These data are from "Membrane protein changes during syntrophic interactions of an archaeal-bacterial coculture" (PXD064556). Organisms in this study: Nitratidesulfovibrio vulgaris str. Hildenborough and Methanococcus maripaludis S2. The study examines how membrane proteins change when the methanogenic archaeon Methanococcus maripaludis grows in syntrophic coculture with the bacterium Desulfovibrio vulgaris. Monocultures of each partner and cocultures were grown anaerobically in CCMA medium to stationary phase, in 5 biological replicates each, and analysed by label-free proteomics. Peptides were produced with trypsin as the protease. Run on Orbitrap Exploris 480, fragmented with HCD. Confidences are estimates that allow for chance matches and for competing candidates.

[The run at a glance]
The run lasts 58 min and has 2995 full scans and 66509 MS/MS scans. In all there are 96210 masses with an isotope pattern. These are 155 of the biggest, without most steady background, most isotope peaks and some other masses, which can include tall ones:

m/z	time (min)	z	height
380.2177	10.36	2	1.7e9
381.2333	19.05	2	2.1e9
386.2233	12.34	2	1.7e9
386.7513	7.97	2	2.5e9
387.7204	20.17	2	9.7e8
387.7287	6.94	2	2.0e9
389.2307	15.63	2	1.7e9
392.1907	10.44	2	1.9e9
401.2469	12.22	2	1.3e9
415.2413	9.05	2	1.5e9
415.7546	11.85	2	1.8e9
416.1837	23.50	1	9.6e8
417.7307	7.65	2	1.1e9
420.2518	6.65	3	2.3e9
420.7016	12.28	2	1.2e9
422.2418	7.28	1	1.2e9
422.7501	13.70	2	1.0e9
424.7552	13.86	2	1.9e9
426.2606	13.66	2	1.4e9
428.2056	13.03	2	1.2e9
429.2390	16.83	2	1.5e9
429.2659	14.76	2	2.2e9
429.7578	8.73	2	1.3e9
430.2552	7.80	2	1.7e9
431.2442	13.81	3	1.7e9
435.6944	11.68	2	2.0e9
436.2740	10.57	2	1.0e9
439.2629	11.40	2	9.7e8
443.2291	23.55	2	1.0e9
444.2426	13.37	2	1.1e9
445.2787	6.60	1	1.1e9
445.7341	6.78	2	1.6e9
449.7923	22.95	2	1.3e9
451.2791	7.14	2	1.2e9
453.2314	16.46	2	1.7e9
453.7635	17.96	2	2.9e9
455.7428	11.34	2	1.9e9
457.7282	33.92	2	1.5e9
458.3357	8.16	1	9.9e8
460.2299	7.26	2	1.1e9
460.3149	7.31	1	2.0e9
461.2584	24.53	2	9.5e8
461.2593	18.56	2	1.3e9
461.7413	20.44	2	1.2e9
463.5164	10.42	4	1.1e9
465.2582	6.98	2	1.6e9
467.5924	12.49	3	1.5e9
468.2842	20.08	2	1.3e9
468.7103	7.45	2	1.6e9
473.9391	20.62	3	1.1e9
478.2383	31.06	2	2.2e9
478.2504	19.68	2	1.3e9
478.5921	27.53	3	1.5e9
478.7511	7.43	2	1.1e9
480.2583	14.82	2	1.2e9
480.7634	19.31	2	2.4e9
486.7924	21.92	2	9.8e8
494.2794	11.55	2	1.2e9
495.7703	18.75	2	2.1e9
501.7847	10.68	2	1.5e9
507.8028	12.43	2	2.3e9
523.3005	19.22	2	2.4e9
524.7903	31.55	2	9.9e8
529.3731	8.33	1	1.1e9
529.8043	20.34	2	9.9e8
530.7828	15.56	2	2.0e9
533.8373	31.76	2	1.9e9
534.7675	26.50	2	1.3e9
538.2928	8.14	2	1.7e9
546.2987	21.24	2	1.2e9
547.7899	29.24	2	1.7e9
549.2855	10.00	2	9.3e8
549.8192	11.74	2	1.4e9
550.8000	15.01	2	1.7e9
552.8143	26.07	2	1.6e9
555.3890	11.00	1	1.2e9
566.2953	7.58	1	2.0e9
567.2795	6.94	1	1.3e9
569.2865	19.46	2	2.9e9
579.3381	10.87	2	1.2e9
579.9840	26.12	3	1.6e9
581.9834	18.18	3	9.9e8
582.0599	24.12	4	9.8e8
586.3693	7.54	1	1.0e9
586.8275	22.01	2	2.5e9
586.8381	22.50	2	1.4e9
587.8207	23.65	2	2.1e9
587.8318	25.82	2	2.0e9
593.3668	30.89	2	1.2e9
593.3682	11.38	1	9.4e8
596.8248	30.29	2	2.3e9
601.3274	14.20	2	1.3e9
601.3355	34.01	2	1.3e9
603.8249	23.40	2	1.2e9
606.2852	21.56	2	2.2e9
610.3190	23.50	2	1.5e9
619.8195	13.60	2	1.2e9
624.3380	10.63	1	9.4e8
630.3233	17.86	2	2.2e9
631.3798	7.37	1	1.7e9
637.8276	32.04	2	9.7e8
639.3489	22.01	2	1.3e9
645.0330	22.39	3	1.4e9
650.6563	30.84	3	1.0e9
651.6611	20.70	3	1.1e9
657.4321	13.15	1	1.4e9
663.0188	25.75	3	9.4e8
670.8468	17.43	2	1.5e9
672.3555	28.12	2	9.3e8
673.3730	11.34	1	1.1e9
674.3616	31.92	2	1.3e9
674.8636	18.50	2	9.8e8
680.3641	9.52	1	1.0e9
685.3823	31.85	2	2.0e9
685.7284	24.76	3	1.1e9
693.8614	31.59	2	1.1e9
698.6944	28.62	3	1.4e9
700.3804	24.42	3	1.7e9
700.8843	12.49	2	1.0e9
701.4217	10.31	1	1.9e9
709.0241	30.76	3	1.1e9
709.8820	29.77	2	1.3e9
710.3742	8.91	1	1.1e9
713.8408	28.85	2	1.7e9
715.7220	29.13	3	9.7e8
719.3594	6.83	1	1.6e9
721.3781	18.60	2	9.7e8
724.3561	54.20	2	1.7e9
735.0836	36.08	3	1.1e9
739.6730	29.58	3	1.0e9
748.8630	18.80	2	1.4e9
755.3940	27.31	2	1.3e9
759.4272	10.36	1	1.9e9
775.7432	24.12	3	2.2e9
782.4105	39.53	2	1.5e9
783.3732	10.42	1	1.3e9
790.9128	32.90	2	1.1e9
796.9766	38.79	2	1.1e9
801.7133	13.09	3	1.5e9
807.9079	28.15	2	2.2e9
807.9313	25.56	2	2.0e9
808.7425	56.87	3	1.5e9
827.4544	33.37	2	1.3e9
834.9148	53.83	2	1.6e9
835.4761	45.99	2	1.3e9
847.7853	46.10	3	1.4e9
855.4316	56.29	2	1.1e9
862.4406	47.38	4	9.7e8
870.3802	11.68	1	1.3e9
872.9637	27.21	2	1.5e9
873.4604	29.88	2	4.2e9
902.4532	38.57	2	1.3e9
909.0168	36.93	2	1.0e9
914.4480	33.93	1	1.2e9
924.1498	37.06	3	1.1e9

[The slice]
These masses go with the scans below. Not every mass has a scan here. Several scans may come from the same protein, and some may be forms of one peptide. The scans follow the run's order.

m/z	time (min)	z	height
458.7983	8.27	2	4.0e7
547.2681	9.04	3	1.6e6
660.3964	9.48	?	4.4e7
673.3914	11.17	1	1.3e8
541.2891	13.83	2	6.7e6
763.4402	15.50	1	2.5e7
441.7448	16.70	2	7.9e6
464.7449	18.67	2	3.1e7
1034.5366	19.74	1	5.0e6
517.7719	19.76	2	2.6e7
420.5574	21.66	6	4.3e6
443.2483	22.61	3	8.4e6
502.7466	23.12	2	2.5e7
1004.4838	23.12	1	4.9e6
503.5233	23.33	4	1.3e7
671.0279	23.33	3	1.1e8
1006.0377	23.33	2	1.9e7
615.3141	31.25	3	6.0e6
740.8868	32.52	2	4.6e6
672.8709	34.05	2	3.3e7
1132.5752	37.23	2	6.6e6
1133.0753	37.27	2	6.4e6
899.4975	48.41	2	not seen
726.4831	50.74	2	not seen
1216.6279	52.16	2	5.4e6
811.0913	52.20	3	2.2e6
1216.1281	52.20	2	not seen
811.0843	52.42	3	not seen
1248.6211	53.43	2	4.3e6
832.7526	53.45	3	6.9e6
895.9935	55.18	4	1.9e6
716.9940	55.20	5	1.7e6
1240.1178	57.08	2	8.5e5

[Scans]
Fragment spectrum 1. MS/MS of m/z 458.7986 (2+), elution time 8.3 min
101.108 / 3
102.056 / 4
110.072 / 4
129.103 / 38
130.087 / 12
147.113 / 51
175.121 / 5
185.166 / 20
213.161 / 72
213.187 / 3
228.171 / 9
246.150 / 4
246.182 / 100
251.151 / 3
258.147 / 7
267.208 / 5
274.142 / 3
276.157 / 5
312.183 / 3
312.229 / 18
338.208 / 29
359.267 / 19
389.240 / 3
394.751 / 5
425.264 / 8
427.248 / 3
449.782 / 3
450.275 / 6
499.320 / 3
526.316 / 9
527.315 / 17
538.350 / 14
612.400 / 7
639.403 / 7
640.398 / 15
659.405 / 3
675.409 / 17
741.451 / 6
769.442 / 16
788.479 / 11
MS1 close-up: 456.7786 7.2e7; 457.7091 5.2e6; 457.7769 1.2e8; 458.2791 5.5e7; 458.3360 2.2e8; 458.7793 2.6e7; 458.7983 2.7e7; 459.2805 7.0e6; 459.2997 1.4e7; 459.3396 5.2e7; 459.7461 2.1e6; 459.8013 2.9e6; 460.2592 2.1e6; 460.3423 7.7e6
ID: KLHLIHR
ID confidence: 99%
Peaks accounted for:
101.108 → a1
110.072 → imm H
175.121 → y1
312.183 → y2
338.208 → y5^2
394.751 → y6^2
425.264 → y3
538.350 → y4
675.409 → y5

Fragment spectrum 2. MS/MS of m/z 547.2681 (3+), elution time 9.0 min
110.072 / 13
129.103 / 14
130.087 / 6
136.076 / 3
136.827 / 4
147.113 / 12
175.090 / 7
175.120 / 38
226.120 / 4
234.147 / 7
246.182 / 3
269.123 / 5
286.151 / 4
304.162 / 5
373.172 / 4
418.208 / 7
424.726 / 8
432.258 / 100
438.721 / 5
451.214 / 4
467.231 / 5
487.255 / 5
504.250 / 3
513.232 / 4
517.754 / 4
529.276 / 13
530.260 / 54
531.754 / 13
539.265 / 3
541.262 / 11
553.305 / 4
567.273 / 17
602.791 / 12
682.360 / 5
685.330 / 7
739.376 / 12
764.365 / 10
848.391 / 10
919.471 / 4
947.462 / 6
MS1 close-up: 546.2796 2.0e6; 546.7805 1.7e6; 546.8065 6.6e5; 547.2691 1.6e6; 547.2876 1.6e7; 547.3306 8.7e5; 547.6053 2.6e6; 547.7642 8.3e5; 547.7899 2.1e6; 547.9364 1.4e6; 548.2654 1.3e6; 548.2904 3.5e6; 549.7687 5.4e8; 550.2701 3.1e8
ID: none found

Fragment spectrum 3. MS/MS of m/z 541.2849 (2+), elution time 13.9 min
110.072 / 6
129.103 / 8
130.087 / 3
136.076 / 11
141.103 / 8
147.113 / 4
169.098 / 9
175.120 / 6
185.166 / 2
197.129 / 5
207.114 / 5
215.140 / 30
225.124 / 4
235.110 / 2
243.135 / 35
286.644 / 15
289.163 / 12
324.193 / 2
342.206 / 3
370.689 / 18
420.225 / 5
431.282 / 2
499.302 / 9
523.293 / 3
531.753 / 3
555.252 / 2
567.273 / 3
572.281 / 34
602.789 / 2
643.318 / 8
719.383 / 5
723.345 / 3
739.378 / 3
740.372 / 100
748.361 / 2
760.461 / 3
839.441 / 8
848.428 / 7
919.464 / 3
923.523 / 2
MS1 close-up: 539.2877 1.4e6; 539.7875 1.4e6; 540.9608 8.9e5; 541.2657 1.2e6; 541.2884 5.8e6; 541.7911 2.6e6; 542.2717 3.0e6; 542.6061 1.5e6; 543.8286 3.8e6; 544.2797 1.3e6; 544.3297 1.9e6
ID: EIVPAPADNR
ID confidence: 90%
Peaks accounted for:
141.103 → internal-PA-28
169.098 → internal-PA
175.120 → y1
197.129 → internal-VP
215.140 → a2
225.124 → b2-18
243.135 → b2
286.644 → y5^2
289.163 → y2
324.193 → b3-18
342.206 → b3
370.689 → y7^2
420.225 → y8^2
555.252 → y5-17
572.281 → y5
643.318 → y6
723.345 → y7-17
740.372 → y7
839.441 → y8

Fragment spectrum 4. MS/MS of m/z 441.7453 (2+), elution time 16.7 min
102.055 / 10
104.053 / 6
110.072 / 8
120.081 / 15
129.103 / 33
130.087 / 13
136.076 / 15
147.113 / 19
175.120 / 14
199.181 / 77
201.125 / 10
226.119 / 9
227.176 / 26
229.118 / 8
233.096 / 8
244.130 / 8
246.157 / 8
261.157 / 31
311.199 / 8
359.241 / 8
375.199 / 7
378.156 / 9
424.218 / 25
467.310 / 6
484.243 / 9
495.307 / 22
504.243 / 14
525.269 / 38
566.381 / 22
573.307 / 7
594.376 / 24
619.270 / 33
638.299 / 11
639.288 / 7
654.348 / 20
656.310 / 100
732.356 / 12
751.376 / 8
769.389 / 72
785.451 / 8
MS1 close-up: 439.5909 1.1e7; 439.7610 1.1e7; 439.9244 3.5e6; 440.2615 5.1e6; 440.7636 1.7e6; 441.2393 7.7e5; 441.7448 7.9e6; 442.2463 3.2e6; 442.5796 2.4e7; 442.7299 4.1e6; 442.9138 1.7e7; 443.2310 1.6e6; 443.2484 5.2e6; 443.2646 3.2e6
ID: ILMTYNK
ID confidence: 99%
Peaks accounted for:
104.053 → imm M
129.103 → y1-18
130.087 → y1-17
136.076 → imm Y
147.113 → y1
199.181 → a2
227.176 → b2
233.096 → internal-MT
244.130 → y2-17
261.157 → y2
424.218 → y3
525.269 → y4
638.299 → y5-18
639.288 → y5-17
656.310 → y5
751.376 → y6-18
769.389 → y6
Probable co-eluting peptide: LRPGAVLDEEAR/3 at m/z 442.58, with y1 175.120, y2 246.157, y3 375.199, b5 495.307, y4 504.243, b6 594.376, y5 619.270, y6 732.356

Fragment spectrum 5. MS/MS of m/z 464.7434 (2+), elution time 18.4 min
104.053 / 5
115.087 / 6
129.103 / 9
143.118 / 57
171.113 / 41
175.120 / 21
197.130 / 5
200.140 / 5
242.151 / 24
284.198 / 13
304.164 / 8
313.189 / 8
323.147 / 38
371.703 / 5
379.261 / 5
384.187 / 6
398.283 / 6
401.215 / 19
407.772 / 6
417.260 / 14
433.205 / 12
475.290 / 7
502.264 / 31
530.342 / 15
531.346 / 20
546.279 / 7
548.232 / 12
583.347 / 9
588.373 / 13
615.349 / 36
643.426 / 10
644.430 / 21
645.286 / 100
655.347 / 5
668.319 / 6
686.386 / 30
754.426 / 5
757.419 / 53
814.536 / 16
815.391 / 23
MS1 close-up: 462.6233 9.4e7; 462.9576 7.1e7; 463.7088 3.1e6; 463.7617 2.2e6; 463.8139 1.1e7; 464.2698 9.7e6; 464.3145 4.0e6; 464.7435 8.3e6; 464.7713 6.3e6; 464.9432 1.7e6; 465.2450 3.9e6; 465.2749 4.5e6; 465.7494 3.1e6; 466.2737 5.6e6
ID: LGLPDEER
ID confidence: 99%
Peaks accounted for:
143.118 → a2
171.113 → b2
175.120 → y1
284.198 → b3
304.164 → y2
323.147 → y5^2
433.205 → y3
548.232 → y4
645.286 → y5
815.391 → y7
Probable co-eluting peptide: GIAALTPER/2 at m/z 464.27, with b3 242.151, b4 313.189, y3 401.215, y4 502.264, y5 615.349, y6 686.386, y7 757.419

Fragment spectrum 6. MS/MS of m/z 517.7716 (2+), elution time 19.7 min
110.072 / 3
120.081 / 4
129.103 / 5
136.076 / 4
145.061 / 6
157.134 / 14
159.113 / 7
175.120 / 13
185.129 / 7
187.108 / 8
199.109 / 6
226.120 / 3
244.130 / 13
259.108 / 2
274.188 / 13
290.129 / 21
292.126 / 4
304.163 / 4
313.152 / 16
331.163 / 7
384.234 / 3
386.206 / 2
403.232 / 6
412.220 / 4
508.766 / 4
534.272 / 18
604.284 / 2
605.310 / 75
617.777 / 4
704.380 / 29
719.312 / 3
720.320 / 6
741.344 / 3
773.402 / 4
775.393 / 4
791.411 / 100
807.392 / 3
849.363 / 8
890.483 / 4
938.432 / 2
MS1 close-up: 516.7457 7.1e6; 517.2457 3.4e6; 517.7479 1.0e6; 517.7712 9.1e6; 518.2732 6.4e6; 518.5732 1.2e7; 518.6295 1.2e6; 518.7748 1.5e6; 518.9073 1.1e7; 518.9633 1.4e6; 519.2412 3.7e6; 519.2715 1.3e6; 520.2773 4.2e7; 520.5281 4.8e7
ID: SGVSVAMVER
ID confidence: 99%
Peaks accounted for:
145.061 → b2
159.113 → internal-VS-28
175.120 → y1
187.108 → internal-VS
226.120 → b3-18
244.130 → b3
304.163 → y2
313.152 → b4-18
331.163 → b4
386.206 → y3-17
403.232 → y3
412.220 → b5-18
508.766 → p-18^2
534.272 → y4
605.310 → y5
704.380 → y6
773.402 → y7-18
791.411 → y7
890.483 → y8

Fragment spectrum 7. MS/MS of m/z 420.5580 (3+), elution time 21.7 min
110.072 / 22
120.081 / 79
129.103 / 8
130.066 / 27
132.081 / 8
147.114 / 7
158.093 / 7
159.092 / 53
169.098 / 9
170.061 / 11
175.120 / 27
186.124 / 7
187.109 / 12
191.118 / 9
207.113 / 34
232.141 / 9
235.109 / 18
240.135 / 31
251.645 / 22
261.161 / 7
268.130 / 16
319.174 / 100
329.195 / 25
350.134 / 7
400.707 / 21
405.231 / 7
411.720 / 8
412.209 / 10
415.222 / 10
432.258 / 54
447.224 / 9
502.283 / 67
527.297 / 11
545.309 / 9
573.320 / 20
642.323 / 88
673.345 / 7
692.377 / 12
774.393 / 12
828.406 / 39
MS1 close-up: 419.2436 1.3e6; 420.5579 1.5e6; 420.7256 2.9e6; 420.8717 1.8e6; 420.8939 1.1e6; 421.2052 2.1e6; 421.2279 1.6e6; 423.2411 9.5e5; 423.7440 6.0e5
ID: VRVGDDWISGR
ID confidence: 95%
Peaks accounted for:
158.093 → y1-17
159.092 → imm W
175.120 → y1
232.141 → y2
319.174 → y3
432.258 → y4
527.297 → b5
642.323 → b6
828.406 → b7

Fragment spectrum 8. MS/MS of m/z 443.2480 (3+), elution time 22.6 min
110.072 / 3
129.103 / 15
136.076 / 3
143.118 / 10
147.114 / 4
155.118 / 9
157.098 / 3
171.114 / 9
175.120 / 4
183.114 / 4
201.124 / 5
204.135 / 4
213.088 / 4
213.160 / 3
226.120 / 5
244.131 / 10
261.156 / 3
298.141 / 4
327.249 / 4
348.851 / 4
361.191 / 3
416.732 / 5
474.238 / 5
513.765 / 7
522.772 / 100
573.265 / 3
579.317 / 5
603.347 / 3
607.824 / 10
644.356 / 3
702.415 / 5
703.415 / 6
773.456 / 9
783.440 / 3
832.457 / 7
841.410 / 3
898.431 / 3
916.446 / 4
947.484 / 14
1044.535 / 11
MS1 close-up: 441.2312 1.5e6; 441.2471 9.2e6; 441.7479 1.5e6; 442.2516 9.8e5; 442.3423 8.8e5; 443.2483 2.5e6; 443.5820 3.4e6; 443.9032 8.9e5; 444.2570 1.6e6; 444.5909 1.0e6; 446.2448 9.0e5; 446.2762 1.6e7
Compared with scan 5, the neutral mass is about 399.25 Da heavier. Shared peaks include that scan's b2. Moved by the same mass, divided by the ion's charge: that scan's y2 to 703.415 (y6 here), y3 to 832.457 (y7 here), y4 to 947.484 (y8 here), y5 to 1044.535 (y9 here), y5^2 to 522.772 (y9^2 here).
ID: LGLPDEERLTGK
ID confidence: 99%
Peaks accounted for:
129.103 → y1-18
143.118 → a2
147.114 → y1
171.114 → b2
201.124 → y4-17^2
204.135 → y2
213.088 → internal-PD
348.851 → y9^3
416.732 → y7^2
513.765 → y9-18^2
522.772 → y9^2
579.317 → y10^2
607.824 → y11^2
703.415 → y6
832.457 → y7
947.484 → y8
1044.535 → y9

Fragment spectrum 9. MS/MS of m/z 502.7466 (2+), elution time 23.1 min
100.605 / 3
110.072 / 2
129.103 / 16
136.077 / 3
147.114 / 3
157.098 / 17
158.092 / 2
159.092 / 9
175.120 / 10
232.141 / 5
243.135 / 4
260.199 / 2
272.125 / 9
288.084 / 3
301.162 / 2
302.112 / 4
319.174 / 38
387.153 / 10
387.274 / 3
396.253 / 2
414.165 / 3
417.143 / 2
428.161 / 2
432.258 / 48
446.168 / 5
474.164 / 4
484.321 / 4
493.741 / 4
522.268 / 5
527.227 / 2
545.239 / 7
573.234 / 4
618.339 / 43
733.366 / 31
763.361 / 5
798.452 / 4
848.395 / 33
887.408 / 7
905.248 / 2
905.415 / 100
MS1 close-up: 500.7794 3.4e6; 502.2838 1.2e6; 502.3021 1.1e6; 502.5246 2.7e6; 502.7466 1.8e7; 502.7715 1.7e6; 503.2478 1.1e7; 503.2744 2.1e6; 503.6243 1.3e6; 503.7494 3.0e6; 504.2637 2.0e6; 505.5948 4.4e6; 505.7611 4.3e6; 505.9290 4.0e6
Against scan 7, the neutral mass is about 255.17 Da lighter. Recurring here: scan 7's y1, y2, y3 and y4. Shifted by that mass: that scan's b5 to 272.125 (b3 here), b6 to 387.153 (b4 here), b7 to 573.234 (b5 here).
ID: VGDDWISGR
ID confidence: 99%
Peaks accounted for:
129.103 → a2
157.098 → b2
158.092 → y1-17
159.092 → imm W
175.120 → y1
232.141 → y2
272.125 → b3
288.084 → internal-GDD
301.162 → y3-18
319.174 → y3
387.153 → b4
417.143 → internal-DDW
432.258 → y4
474.164 → internal-GDDW
493.741 → p-18^2
545.239 → a5
573.234 → b5
618.339 → y5
733.366 → y6
848.395 → y7
887.408 → y8-18
905.415 → y8

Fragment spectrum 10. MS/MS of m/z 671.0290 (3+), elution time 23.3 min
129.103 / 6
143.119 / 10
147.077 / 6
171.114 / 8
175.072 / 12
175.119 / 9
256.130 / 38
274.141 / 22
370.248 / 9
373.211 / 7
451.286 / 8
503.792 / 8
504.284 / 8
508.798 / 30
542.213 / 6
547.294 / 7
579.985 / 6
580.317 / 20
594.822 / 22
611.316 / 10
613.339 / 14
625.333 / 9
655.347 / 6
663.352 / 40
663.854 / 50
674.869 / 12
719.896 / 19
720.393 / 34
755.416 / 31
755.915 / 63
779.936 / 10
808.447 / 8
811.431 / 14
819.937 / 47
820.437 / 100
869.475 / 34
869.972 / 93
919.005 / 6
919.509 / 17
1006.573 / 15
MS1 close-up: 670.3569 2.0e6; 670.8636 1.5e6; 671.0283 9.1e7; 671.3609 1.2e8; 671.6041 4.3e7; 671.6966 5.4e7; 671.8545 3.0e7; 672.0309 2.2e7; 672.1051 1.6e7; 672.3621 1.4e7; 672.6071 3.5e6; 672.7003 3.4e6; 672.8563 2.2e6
ID: SSVVEAIHGDDRLTGVTVR
ID confidence: 99%
Peaks accounted for:
147.077 → a2
175.072 → b2
175.119 → y1
256.130 → b3-18
274.141 → b3
373.211 → b4
451.286 → y8^2
508.798 → y9^2
579.985 → y16^3
594.822 → y11^2
663.352 → y12^2
663.854 → y12^2 M+1
719.896 → y13^2
755.416 → y14^2
811.431 → y15-17^2
819.937 → y15^2
869.475 → y16^2
919.005 → y17^2

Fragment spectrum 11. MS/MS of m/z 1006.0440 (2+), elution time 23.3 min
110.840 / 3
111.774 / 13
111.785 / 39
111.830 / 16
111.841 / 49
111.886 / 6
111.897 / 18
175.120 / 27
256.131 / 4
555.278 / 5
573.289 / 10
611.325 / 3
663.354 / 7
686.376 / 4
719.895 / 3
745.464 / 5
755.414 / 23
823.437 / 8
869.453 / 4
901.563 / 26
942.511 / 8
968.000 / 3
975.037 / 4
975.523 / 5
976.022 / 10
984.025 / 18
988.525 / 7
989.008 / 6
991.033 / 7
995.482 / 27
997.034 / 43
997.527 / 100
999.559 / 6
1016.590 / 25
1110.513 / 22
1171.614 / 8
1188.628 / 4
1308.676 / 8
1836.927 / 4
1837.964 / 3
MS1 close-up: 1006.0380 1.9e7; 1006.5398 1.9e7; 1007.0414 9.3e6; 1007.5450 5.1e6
The same neutral mass as scan 10, in a different charge state and at about the same time. The peaks in common include scan 10's y1, y12^2, y13^2 and y14^2.
ID: SSVVEAIHGDDRLTGVTVR
ID confidence: 99%
Peaks accounted for:
175.120 → y1
256.131 → b3-18
555.278 → b6-18
573.289 → b6
663.354 → y12^2
686.376 → b7
719.895 → y13^2
745.464 → y7
755.414 → y14^2
823.437 → b8
869.453 → b17^2
901.563 → y8
995.482 → b10
997.034 → p-18^2
997.527 → p-17^2
999.559 → y9-17
1016.590 → y9
1110.513 → b11
1171.614 → y11-17
1188.628 → y11
1308.676 → y12-17

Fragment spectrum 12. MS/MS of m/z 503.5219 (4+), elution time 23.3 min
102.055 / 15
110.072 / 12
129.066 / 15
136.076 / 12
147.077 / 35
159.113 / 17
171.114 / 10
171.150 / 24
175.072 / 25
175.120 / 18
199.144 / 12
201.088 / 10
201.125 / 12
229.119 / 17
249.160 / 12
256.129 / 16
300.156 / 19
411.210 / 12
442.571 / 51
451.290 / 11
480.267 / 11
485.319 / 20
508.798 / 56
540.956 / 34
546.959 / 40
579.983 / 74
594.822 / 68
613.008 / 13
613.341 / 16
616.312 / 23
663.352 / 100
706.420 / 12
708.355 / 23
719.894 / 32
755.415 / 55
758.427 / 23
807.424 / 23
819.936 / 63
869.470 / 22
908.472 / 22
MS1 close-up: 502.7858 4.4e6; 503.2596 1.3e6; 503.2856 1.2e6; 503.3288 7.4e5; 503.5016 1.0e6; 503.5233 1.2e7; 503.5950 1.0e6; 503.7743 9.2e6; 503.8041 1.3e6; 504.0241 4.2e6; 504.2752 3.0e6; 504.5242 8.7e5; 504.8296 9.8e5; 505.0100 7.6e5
The same neutral mass as scan 10, in a different charge state and at about the same time. Recurring here: that scan's y9^2, y11^2, y12^2, y13^2, y14^2, y15^2, y16^2 and y16^3.
ID: SSVVEAIHGDDRLTGVTVR
ID confidence: 99%
Peaks accounted for:
102.055 → imm E
110.072 → imm H
147.077 → a2
171.150 → internal-VV-28
175.072 → b2
175.120 → y1
199.144 → internal-VV
201.088 → internal-EA
201.125 → internal-VT
229.119 → internal-VE
256.129 → b3-18
300.156 → internal-VEA
442.571 → y12^3
451.290 → y8^2
480.267 → y13^3
508.798 → y9^2
546.959 → y15^3
579.983 → y16^3
594.822 → y11^2
613.008 → y17^3
613.341 → y17^3 M+1
663.352 → y12^2
719.894 → y13^2
755.415 → y14^2
819.936 → y15^2
869.470 → y16^2

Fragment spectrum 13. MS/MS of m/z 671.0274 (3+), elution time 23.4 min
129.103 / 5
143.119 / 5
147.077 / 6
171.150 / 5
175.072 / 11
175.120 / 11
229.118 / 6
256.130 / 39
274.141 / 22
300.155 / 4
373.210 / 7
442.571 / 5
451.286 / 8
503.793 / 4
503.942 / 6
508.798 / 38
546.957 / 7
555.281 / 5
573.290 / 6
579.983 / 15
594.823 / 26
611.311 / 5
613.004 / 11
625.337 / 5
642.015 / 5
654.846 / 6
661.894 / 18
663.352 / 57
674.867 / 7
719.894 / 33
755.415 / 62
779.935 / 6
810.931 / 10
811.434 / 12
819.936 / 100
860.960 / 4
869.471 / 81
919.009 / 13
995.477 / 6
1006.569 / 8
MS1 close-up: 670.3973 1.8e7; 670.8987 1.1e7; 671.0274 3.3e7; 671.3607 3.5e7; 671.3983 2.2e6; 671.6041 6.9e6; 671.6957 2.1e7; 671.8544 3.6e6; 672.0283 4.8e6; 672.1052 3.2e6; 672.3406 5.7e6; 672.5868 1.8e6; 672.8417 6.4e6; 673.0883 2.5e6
The same neutral mass as scan 12, at another charge and at about the same time. Shared peaks include that scan's y11^2, y12^2, y13^2, y14^2, y15^2, y16^2, y16^3 and y17^3.
ID: SSVVEAIHGDDRLTGVTVR
ID confidence: 99%
Peaks accounted for:
147.077 → a2
175.072 → b2
175.120 → y1
229.118 → internal-VE
256.130 → b3-18
274.141 → b3
300.155 → internal-VEA
373.210 → b4
451.286 → y8^2
508.798 → y9^2
555.281 → b6-18
573.290 → b6
579.983 → y16^3
594.823 → y11^2
613.004 → y17^3
642.015 → y18^3
654.846 → y12-17^2
663.352 → y12^2
719.894 → y13^2
755.415 → y14^2
810.931 → y15-18^2
811.434 → y15-18^2 M+1
819.936 → y15^2
860.960 → y16-17^2
869.471 → y16^2
919.009 → y17^2
995.477 → b10

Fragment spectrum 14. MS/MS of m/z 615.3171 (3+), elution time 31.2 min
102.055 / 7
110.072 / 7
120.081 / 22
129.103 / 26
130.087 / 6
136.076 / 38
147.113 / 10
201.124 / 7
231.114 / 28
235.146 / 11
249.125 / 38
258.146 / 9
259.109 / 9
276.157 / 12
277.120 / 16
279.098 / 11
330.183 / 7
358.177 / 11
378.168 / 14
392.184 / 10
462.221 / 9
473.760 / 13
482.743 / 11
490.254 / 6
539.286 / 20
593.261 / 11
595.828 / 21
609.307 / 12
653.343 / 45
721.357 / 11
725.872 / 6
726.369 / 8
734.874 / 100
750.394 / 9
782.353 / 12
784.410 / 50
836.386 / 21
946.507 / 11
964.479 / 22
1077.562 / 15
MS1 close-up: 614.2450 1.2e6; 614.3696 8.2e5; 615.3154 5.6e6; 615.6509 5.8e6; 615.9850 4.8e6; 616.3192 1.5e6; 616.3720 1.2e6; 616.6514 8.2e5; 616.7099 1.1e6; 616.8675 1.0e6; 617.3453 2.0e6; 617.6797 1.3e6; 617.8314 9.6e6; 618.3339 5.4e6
ID: EFVYDILKDKMGEEK
ID confidence: 99%
Peaks accounted for:
102.055 → a1
120.081 → imm F
129.103 → y1-18
130.087 → y1-17
136.076 → imm Y
147.113 → y1
249.125 → a2
258.146 → y2-18
259.109 → b2-18
276.157 → y2
277.120 → b2
279.098 → internal-YD
358.177 → b3-18
378.168 → internal-VYD
392.184 → internal-YDI
462.221 → y4
482.743 → y8^2
490.254 → y12^3
539.286 → y9^2
593.261 → y5
595.828 → y10^2
609.307 → p-18^3
653.343 → y11^2
721.357 → y6
725.872 → y12-18^2
726.369 → y12-18^2 M+1
734.874 → y12^2
784.410 → y13^2
836.386 → y7
964.479 → y8
1077.562 → y9

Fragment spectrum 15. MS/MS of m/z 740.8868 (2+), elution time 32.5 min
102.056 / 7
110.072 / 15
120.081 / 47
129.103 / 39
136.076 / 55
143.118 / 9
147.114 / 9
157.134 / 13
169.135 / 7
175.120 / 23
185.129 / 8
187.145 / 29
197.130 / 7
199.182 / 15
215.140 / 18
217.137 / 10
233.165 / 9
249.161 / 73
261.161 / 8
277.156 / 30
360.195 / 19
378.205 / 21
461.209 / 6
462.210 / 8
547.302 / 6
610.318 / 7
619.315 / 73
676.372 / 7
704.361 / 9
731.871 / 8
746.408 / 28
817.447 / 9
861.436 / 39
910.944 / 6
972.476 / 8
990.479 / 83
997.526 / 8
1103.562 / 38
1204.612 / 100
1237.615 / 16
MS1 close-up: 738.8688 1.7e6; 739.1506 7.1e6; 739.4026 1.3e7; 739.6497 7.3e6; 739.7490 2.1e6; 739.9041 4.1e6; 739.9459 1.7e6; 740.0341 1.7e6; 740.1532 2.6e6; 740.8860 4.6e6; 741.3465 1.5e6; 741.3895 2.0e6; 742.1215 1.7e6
ID: YITIEDSEEILR
ID confidence: 99%
Peaks accounted for:
102.056 → imm E
136.076 → imm Y
175.120 → y1
187.145 → internal-IT-28
197.130 → internal-IT-18
215.140 → internal-IT
249.161 → a2
277.156 → b2
360.195 → b3-18
378.205 → b3
746.408 → y6
861.436 → y7
972.476 → y8-18
990.479 → y8
1103.562 → y9
1204.612 → y10

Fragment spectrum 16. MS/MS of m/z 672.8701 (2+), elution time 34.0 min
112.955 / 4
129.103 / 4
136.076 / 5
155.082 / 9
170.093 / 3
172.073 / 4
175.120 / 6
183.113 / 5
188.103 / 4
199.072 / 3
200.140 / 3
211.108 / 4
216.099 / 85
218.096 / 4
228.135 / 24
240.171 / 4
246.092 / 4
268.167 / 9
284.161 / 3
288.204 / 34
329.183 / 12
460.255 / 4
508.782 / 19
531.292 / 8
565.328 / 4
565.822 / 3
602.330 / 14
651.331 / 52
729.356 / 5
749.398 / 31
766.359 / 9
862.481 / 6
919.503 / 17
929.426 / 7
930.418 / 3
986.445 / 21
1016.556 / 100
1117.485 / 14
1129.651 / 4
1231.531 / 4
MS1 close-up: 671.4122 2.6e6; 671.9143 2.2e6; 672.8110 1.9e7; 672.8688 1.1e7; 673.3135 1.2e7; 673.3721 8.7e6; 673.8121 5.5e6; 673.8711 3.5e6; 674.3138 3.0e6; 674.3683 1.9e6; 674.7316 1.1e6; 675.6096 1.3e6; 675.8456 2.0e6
ID: TNLPGIFAAGDIR
ID confidence: 99%
Peaks accounted for:
155.082 → internal-PG
175.120 → y1
188.103 → a2
199.072 → b2-17
216.099 → b2
268.167 → internal-LPG
288.204 → y2
329.183 → b3
460.255 → y4
508.782 → y10^2
531.292 → y5
565.328 → y11^2
602.330 → y6
749.398 → y7
862.481 → y8
919.503 → y9
1016.556 → y10
1129.651 → y11
Probable co-eluting peptide: INMGYDPFTMR/2 at m/z 672.81, with b2 228.135, y5 651.331, y6 766.359, y7 929.426, y8 986.445, y9 1117.485, y10 1231.531

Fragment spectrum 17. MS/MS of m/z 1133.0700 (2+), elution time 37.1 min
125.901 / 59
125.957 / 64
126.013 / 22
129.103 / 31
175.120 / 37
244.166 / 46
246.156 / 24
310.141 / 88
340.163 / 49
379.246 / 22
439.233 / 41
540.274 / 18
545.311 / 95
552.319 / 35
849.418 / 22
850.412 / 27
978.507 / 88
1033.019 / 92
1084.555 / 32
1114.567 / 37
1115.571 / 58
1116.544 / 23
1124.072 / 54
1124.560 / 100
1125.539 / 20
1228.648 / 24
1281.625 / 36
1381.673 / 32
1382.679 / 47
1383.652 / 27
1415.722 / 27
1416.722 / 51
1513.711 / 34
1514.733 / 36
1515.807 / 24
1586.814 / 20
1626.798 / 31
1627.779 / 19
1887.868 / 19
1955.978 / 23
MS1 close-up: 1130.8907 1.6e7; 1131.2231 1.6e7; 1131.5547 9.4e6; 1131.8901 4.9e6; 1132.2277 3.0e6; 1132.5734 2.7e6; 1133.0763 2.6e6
ID: LSPGGQVLMTSEIEN(deam)YPGFPK
ID confidence: 80%
Peaks accounted for:
129.103 → y1-18
244.166 → y2
439.233 → internal-PGGQV
540.274 → b6
545.311 → y5
552.319 → internal-PGGQVL
1033.019 → y19^2
1124.072 → p-18^2
1124.560 → p-17^2
1281.625 → y11
1382.679 → y12
1513.711 → y13
1626.798 → y14

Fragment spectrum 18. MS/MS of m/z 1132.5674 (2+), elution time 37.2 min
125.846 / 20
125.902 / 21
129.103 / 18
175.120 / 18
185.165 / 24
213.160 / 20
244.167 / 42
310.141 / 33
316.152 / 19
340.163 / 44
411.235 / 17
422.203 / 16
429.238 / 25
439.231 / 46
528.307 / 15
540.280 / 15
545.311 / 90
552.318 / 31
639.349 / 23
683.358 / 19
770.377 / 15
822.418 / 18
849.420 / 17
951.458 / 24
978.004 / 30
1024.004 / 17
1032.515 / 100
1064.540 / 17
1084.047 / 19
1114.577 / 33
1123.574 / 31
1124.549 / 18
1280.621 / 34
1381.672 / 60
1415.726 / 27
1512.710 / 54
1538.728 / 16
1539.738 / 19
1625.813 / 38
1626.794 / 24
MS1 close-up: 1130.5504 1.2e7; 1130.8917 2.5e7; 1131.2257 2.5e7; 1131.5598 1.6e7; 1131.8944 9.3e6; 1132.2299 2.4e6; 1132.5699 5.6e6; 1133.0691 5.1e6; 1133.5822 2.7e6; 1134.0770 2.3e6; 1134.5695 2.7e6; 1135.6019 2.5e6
ID: LSPGGQVLMTSEIENYPGFPK
ID confidence: 90%
Peaks accounted for:
129.103 → y1-18
185.165 → internal-VL-28
213.160 → internal-VL
244.167 → y2
340.163 → internal-PGGQ
439.231 → internal-PGGQV
540.280 → b6
545.311 → y5
552.318 → internal-PGGQVL
639.349 → b7
822.418 → y7
951.458 → y8
1024.004 → y19-17^2
1032.515 → y19^2
1064.540 → y9
1123.574 → p-18^2
1280.621 → y11
1381.672 → y12
1512.710 → y13
1539.738 → b15-17

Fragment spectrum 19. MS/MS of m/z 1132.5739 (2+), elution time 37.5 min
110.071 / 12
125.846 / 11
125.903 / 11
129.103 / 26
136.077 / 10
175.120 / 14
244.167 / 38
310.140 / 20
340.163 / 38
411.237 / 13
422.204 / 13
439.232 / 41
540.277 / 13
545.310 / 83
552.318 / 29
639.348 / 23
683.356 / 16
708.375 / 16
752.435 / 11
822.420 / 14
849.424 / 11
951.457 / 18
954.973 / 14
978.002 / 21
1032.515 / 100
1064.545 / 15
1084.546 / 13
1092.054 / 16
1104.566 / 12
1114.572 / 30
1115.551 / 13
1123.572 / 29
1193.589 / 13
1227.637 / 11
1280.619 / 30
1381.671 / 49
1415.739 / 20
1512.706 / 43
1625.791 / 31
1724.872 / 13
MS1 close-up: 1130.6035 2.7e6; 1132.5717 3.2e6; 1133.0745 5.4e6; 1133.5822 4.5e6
Same precursor as scan 18 and at about the same time. Recurring here: scan 18's y5, y7, y8, y9, y11, y12, y13 and y19^2.
ID: LSPGGQVLMTSEIENYPGFPK
ID confidence: 99%
Peaks accounted for:
129.103 → y1-18
136.077 → imm Y
244.167 → y2
340.163 → internal-PGGQ
439.232 → internal-PGGQV
540.277 → b6
545.310 → y5
552.318 → internal-PGGQVL
639.348 → b7
708.375 → y6
752.435 → b8
822.420 → y7
951.457 → y8
1032.515 → y19^2
1064.545 → y9
1123.572 → p-18^2
1193.589 → y10
1280.619 → y11
1381.671 → y12
1512.706 → y13
1625.791 → y14
1724.872 → y15

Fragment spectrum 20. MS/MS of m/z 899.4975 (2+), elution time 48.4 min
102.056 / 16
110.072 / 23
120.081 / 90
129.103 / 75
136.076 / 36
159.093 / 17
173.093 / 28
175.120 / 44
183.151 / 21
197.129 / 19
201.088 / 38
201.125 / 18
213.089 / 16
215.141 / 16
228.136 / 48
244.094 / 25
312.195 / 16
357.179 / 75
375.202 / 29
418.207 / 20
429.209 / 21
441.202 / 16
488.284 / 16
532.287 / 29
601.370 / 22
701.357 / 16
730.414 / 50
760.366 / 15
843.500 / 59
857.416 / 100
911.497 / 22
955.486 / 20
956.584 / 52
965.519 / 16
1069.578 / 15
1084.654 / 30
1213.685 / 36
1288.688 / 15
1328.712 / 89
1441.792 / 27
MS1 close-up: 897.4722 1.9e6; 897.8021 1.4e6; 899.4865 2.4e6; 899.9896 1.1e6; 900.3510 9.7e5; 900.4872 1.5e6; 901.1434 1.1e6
ID: INEIDEQLIELIAER
ID confidence: 90%
Peaks accounted for:
102.056 → imm E
173.093 → internal-AE-28
175.120 → y1
201.088 → internal-AE
228.136 → b2
244.094 → internal-NE
357.179 → b3
375.202 → y3
488.284 → y4
601.370 → y5
730.414 → y6
843.500 → y7
955.486 → b8
956.584 → y8
1213.685 → y10
1328.712 → y11
1441.792 → y12

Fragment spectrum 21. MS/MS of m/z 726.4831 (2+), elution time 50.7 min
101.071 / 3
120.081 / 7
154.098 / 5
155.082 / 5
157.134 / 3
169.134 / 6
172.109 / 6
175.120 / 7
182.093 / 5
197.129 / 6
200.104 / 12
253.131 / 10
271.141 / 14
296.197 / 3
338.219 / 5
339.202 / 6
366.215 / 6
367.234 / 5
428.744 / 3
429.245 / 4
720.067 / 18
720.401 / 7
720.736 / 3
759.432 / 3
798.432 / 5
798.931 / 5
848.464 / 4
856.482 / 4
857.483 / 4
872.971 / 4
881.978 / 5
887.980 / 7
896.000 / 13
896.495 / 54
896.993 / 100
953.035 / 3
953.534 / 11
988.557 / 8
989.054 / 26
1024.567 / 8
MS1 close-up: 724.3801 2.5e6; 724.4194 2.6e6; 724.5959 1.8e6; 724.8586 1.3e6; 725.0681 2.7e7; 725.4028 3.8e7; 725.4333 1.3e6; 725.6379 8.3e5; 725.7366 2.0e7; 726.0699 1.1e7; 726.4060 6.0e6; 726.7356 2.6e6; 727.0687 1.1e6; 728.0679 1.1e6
ID: unidentified

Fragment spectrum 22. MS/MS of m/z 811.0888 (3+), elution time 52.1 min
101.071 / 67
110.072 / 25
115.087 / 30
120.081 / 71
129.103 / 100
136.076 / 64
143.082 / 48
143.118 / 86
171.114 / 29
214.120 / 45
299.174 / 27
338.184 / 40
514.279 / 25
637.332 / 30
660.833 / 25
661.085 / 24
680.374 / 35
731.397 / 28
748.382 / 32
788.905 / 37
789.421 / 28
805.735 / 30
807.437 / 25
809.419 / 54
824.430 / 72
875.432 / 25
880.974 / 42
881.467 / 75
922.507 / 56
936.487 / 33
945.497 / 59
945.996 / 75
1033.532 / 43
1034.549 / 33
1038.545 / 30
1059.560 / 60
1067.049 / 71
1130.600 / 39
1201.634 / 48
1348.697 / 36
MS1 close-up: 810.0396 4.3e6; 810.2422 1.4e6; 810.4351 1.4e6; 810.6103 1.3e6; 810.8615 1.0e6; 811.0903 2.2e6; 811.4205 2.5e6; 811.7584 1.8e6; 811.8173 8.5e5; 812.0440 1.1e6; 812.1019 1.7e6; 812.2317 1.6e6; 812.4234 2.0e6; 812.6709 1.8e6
ID: GIQGWELADLFAAHLEGYAITR
ID confidence: 99%
Peaks accounted for:
101.071 → imm Q
110.072 → imm H
115.087 → internal-AA-28
120.081 → imm F
136.076 → imm Y
143.082 → internal-AA
143.118 → a2
171.114 → b2
299.174 → b3
338.184 → b4-18
680.374 → y6
731.397 → y13^2
788.905 → y14^2
809.419 → y7
824.430 → y15^2
880.974 → y16^2
922.507 → y8
936.487 → y17-18^2
945.497 → y17^2
945.996 → y17^2 M+1
1038.545 → y18^2
1059.560 → y9
1067.049 → y19^2
1130.600 → y10
1201.634 → y11
1348.697 → y12

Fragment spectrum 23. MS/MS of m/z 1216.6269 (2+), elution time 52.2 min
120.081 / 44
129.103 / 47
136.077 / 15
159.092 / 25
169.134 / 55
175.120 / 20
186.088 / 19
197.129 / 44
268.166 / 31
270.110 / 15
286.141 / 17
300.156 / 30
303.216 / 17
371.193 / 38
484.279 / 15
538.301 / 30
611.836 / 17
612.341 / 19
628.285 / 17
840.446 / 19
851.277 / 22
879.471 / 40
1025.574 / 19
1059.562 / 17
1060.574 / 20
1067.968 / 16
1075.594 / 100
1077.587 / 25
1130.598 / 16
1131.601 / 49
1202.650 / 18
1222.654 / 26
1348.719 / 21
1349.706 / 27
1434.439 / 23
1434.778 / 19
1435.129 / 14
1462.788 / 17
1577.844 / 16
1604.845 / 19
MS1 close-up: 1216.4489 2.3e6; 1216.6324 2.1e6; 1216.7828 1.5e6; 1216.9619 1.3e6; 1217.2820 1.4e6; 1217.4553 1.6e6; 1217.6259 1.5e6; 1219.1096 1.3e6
ID: GIQ(deam)GWELADLFAAHLEGYAITR
ID confidence: 45%
Alternative assignments: GIQGWELADLFAAHLEGYAITR with an M+1 precursor (10%)
Peaks accounted for (best match):
120.081 → imm F
136.077 → imm Y
159.092 → imm W
175.120 → y1
300.156 → b3
1059.562 → y9
1060.574 → y9 M+1
1130.598 → y10

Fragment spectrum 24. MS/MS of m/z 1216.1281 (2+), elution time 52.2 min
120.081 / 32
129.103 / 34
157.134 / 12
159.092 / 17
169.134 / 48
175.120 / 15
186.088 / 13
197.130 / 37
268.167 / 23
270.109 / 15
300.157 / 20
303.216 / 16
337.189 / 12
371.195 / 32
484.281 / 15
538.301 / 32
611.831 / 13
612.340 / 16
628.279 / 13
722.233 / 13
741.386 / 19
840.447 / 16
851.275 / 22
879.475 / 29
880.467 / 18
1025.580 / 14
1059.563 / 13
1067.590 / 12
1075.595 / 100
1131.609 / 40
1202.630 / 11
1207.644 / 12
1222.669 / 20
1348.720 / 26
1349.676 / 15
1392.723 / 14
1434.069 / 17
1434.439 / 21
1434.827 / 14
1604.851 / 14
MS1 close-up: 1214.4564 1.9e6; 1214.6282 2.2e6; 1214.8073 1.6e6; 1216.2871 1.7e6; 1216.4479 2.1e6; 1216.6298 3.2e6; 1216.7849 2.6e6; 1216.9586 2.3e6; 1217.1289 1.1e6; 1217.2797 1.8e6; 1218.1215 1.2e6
ID: GIQGWELADLFAAHLEGYAITR
ID confidence: 60%
Peaks accounted for:
120.081 → imm F
159.092 → imm W
175.120 → y1
1059.563 → y9
1348.720 → y12
1604.851 → b15-18

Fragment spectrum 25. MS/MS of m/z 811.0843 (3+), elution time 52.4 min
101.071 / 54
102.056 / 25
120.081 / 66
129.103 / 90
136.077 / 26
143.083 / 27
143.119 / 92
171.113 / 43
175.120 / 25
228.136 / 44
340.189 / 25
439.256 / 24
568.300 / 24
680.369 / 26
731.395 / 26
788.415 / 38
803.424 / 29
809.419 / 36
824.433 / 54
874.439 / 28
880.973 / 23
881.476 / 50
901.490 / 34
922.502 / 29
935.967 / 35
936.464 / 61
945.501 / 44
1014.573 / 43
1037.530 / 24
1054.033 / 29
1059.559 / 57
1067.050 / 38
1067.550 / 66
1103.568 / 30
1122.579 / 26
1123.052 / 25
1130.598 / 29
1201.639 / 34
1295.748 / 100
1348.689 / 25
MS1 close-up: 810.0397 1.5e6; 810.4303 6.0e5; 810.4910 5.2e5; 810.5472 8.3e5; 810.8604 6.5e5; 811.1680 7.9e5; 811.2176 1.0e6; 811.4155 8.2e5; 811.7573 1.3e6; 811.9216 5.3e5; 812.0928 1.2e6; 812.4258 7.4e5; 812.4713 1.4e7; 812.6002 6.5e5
The same precursor as scan 22 and at about the same time. Shared peaks include that scan's y10, y11, y12, y13^2, y15^2, y16^2, y17^2 and y19^2.
ID: GIQGWELADLFAAHLEGYAITR
ID confidence: 90%
Peaks accounted for:
101.071 → imm Q
102.056 → imm E
120.081 → imm F
136.077 → imm Y
143.083 → internal-AA
143.119 → a2
171.113 → b2
175.120 → y1
680.369 → y6
731.395 → y13^2
809.419 → y7
824.433 → y15^2
880.973 → y16^2
922.502 → y8
945.501 → y17^2
1059.559 → y9
1067.050 → y19^2
1067.550 → y19^2 M+1
1130.598 → y10
1201.639 → y11
1348.689 → y12

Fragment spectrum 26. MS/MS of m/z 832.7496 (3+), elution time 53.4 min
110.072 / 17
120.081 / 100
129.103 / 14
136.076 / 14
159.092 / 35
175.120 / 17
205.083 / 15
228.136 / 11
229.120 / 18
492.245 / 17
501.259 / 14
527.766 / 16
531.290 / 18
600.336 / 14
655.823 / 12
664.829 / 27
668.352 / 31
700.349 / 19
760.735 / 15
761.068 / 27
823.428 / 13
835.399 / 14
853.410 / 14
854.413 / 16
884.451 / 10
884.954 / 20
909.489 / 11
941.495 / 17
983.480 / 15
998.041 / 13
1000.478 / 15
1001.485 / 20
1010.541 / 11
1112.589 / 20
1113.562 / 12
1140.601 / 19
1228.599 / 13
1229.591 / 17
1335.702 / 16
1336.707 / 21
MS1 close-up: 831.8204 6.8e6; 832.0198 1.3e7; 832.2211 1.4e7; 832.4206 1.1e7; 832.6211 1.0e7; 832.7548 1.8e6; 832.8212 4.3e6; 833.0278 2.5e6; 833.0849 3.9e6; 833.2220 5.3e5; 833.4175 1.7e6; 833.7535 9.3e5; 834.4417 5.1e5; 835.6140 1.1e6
ID: QVTTAVGDGATAANAAFVYLEQLDA
ID confidence: 60%
Peaks accounted for:
120.081 → imm F
136.076 → imm Y
205.083 → y2
228.136 → b2
501.259 → b5
600.336 → b6
983.480 → b11-18
1001.485 → b11
Probable co-eluting peptide: LHTVDGETFIDFVESWGPMLLGHTHPEVTAAVHAAVDR/5 at m/z 831.82, with y1 175.120, y5 531.290, y6 668.352, b8 853.410, y9 909.489, b9 1000.478, y10 1010.541, b10 1113.562, y13 1335.702

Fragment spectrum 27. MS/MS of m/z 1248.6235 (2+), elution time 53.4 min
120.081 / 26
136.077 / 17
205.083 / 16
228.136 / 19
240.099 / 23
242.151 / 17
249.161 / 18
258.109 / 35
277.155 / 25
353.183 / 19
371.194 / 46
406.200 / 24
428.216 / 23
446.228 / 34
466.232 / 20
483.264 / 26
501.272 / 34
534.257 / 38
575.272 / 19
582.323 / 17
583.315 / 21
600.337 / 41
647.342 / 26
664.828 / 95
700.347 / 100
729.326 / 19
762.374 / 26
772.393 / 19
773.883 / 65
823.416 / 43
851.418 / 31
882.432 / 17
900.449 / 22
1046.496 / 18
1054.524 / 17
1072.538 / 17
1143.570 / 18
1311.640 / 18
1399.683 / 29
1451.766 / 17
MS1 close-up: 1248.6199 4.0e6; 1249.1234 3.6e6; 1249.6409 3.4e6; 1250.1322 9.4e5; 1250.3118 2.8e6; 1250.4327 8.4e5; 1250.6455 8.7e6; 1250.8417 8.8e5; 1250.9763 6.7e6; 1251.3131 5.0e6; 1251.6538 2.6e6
ID: QVTTAVGDGATAANAAFVYLEQLDA
ID confidence: 99%
Peaks accounted for:
120.081 → imm F
136.077 → imm Y
205.083 → y2
228.136 → b2
240.099 → internal-EQ-18
242.151 → internal-QL
249.161 → internal-YL-28
258.109 → internal-EQ
277.155 → internal-YL
353.183 → internal-LEQ-18
371.194 → internal-LEQ
406.200 → internal-YLE
428.216 → y4-18
446.228 → y4
483.264 → b5-18
501.272 → b5
534.257 → internal-YLEQ
575.272 → y5
582.323 → b6-18
583.315 → b6-17
600.337 → b6
772.393 → b8
851.418 → y7
882.432 → b10-18
900.449 → b10
1054.524 → b12-18
1072.538 → b12
1143.570 → b13
1311.640 → b15-17
1399.683 → b16

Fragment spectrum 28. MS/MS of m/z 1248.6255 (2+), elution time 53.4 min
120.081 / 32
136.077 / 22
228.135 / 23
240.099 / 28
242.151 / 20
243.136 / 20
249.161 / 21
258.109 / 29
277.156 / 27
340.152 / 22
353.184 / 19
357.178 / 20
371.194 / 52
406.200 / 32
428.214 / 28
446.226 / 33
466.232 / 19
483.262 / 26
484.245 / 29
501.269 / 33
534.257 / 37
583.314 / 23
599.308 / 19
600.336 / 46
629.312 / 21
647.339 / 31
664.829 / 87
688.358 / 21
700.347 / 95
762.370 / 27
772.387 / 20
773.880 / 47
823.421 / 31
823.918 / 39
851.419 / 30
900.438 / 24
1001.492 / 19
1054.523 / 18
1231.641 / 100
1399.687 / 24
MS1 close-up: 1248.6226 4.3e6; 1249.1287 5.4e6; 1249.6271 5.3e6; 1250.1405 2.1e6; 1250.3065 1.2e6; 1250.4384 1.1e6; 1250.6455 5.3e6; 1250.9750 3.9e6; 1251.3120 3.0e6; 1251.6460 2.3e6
The same precursor as scan 27 and at about the same time. Recurring here: scan 27's b2, b5, b6, b8, b10, b16, y4 and y7.
ID: QVTTAVGDGATAANAAFVYLEQLDA
ID confidence: 90%
Peaks accounted for:
120.081 → imm F
136.077 → imm Y
228.135 → b2
353.184 → internal-LEQ-18
357.178 → internal-QLD
371.194 → internal-LEQ
406.200 → internal-YLE
428.214 → y4-18
446.226 → y4
483.262 → b5-18
484.245 → b5-17
501.269 → b5
534.257 → internal-YLEQ
583.314 → b6-17
600.336 → b6
688.358 → y6
772.387 → b8
851.419 → y7
900.438 → b10
1001.492 → b11
1054.523 → b12-18
1399.687 → b16

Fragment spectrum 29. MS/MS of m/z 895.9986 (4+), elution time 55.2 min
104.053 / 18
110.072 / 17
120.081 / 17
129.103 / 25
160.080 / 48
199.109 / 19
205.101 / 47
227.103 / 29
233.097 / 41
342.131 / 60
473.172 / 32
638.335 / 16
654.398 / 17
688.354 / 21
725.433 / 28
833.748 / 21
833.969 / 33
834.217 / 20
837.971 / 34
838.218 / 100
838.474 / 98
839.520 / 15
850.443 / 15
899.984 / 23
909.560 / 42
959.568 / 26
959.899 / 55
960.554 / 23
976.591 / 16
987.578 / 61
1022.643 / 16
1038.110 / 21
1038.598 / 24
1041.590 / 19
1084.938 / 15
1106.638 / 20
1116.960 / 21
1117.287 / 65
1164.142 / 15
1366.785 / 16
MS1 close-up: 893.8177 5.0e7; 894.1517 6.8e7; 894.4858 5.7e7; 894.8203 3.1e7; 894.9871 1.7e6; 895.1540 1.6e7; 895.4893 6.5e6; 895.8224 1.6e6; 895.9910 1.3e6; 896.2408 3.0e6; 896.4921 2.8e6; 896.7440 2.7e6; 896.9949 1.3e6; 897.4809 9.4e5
ID: MTPEDMPIDLILHTPGGLVLASEQIAIALKEHK
ID confidence: 90%
Peaks accounted for:
104.053 → imm M
110.072 → imm H
129.103 → y1-18
205.101 → a2
233.097 → b2
342.131 → internal-PED
473.172 → internal-PEDM
654.398 → y5
725.433 → y6
837.971 → y31^4
838.218 → y31^4 M+1
838.474 → y31^4 M+2
909.560 → y8
959.568 → y27^3
959.899 → y27^3 M+1
987.578 → y19^2
1022.643 → y9
1038.110 → y20^2
1041.590 → y29^3
1106.638 → y21^2
1116.960 → y31^3
1117.287 → y31^3 M+1
1366.785 → y12

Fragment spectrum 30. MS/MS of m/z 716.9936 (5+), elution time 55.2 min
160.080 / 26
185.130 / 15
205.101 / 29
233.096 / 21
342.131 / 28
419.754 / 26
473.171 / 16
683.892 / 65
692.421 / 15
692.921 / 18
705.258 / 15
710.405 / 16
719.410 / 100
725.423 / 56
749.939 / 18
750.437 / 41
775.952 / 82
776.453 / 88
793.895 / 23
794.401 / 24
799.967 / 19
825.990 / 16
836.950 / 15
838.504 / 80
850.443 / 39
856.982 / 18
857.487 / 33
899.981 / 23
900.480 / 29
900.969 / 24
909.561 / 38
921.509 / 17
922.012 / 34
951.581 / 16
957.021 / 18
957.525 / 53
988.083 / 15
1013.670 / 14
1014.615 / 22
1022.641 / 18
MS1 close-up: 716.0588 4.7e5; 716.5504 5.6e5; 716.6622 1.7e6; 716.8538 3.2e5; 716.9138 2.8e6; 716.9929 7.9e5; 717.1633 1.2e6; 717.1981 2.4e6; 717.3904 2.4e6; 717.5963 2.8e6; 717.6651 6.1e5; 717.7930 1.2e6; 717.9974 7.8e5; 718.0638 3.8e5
The same neutral mass as scan 29, in a different charge state and at about the same time. Recurring here: scan 29's b2, y6, y8 and y9.
ID: MTPEDMPIDLILHTPGGLVLASEQIAIALKEHK
ID confidence: 90%
Peaks accounted for:
185.130 → internal-LA
205.101 → a2
233.096 → b2
342.131 → internal-PED
419.754 → y7^2
473.171 → internal-PEDM
683.892 → y12^2
705.258 → b6
710.405 → y13-18^2
719.410 → y13^2
725.423 → y6
775.952 → y14^2
776.453 → y14^2 M+1
838.504 → y7
909.561 → y8
1022.641 → y9

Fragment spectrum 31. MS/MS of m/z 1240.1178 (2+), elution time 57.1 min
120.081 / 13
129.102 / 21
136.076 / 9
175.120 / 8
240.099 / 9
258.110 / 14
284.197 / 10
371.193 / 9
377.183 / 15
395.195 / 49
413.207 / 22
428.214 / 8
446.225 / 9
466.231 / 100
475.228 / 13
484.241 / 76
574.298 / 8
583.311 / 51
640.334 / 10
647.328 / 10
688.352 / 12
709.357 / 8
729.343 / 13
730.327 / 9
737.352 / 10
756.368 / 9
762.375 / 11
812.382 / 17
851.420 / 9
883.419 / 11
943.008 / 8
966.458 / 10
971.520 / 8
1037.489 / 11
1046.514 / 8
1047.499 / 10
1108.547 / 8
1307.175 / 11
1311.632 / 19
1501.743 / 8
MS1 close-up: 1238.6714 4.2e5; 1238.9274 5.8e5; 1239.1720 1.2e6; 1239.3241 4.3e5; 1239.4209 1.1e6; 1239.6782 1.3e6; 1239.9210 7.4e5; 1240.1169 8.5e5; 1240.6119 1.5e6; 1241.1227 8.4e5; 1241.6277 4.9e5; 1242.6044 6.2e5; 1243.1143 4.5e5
Relative to scan 27, this peptide measures about 17.01 Da lighter. Shared peaks include scan 27's y4 and y7. Moved by the same mass: scan 27's b10 to 883.419.
ID: (pyro)-QVTTAVGDGATAANAAFVYLEQLDA
ID confidence: 90%
Peaks accounted for:
120.081 → imm F
136.076 → imm Y
240.099 → internal-EQ-18
258.110 → internal-EQ
371.193 → internal-LEQ
395.195 → b4-18
413.207 → b4
428.214 → y4-18
446.225 → y4
466.231 → b5-18
484.241 → b5
583.311 → b6
640.334 → b7
688.352 → y6
737.352 → b8-18
812.382 → b9
851.420 → y7
883.419 → b10
966.458 → b11-18
1037.489 → b12-18
1108.547 → b13-18
1311.632 → b15

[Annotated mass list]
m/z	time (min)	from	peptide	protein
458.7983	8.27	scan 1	KLHLIHR	trxB-2
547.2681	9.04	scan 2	unknown	-
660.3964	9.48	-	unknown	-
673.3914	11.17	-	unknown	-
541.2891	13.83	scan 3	EIVPAPADNR	trxB-2
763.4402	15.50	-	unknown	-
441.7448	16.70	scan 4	ILMTYNK	aroQ
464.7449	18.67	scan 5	LGLPDEER	trxB-2
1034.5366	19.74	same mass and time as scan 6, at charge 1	SGVSVAMVER	trxB-2
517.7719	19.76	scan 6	SGVSVAMVER	trxB-2
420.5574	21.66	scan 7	VRVGDDWISGR	trxB-2
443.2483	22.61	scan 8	LGLPDEERLTGK	trxB-2
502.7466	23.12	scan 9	VGDDWISGR	trxB-2
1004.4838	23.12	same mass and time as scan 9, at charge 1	VGDDWISGR	trxB-2
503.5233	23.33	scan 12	SSVVEAIHGDDRLTGVTVR	trxB-2
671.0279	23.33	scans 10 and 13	SSVVEAIHGDDRLTGVTVR	trxB-2
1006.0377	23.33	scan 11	SSVVEAIHGDDRLTGVTVR	trxB-2
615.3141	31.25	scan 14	EFVYDILKDKMGEEK	ClpP class serine protease (Q6M194)
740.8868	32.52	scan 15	YITIEDSEEILR	ClpP class serine protease (Q6M194)
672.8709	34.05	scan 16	TNLPGIFAAGDIR	trxB-2
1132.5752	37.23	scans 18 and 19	LSPGGQVLMTSEIENYPGFPK	trxB-2
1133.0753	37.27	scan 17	LSPGGQVLMTSEIEN(deam)YPGFPK (uncertain)	trxB-2, if the peptide is right
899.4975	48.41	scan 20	INEIDEQLIELIAER	aroQ
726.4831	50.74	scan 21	unknown	-
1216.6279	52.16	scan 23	GIQ(deam)GWELADLFAAHLEGYAITR (only a guess)	trxB-2, if the peptide is right
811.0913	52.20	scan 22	GIQGWELADLFAAHLEGYAITR	trxB-2
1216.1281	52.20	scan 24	GIQGWELADLFAAHLEGYAITR (uncertain)	trxB-2, if the peptide is right
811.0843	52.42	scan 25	GIQGWELADLFAAHLEGYAITR	trxB-2
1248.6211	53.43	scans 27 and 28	QVTTAVGDGATAANAAFVYLEQLDA	trxB-2
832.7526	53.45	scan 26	QVTTAVGDGATAANAAFVYLEQLDA (uncertain)	trxB-2, if the peptide is right
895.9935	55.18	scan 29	MTPEDMPIDLILHTPGGLVLASEQIAIALKEHK	ClpP class serine protease (Q6M194)
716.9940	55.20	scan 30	MTPEDMPIDLILHTPGGLVLASEQIAIALKEHK	ClpP class serine protease (Q6M194)
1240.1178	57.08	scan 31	(pyro)-QVTTAVGDGATAANAAFVYLEQLDA	trxB-2

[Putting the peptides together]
- Scans 1, 3, 5, 6, 7, 8, 9, 10, 11, 12, 13, 16, 18, 19, 22, 25, 27, 28 and 31: 12 peptides of Thioredoxin-disulfide reductase (trxB-2, Q72B02, Nitratidesulfovibrio vulgaris). These scans cover residues 25-77, 84-104, 117-128, 168-174, 199-217, 265-277 and 283-307 of its 307 residues. Scans 17, 23, 24 and 26 may belong here too.
- Scans 4 and 20: 2 peptides of Chorismate mutase (aroQ, Q6LZP6, Methanococcus maripaludis). These scans cover residues 16-30 and 81-87 of its 96 residues.
- Scans 14, 15, 29 and 30: 3 peptides of ClpP class serine protease (MMP0023, Q6M194, Methanococcus maripaludis). These scans cover residues 64-75, 79-111 and 191-205 of its 274 residues.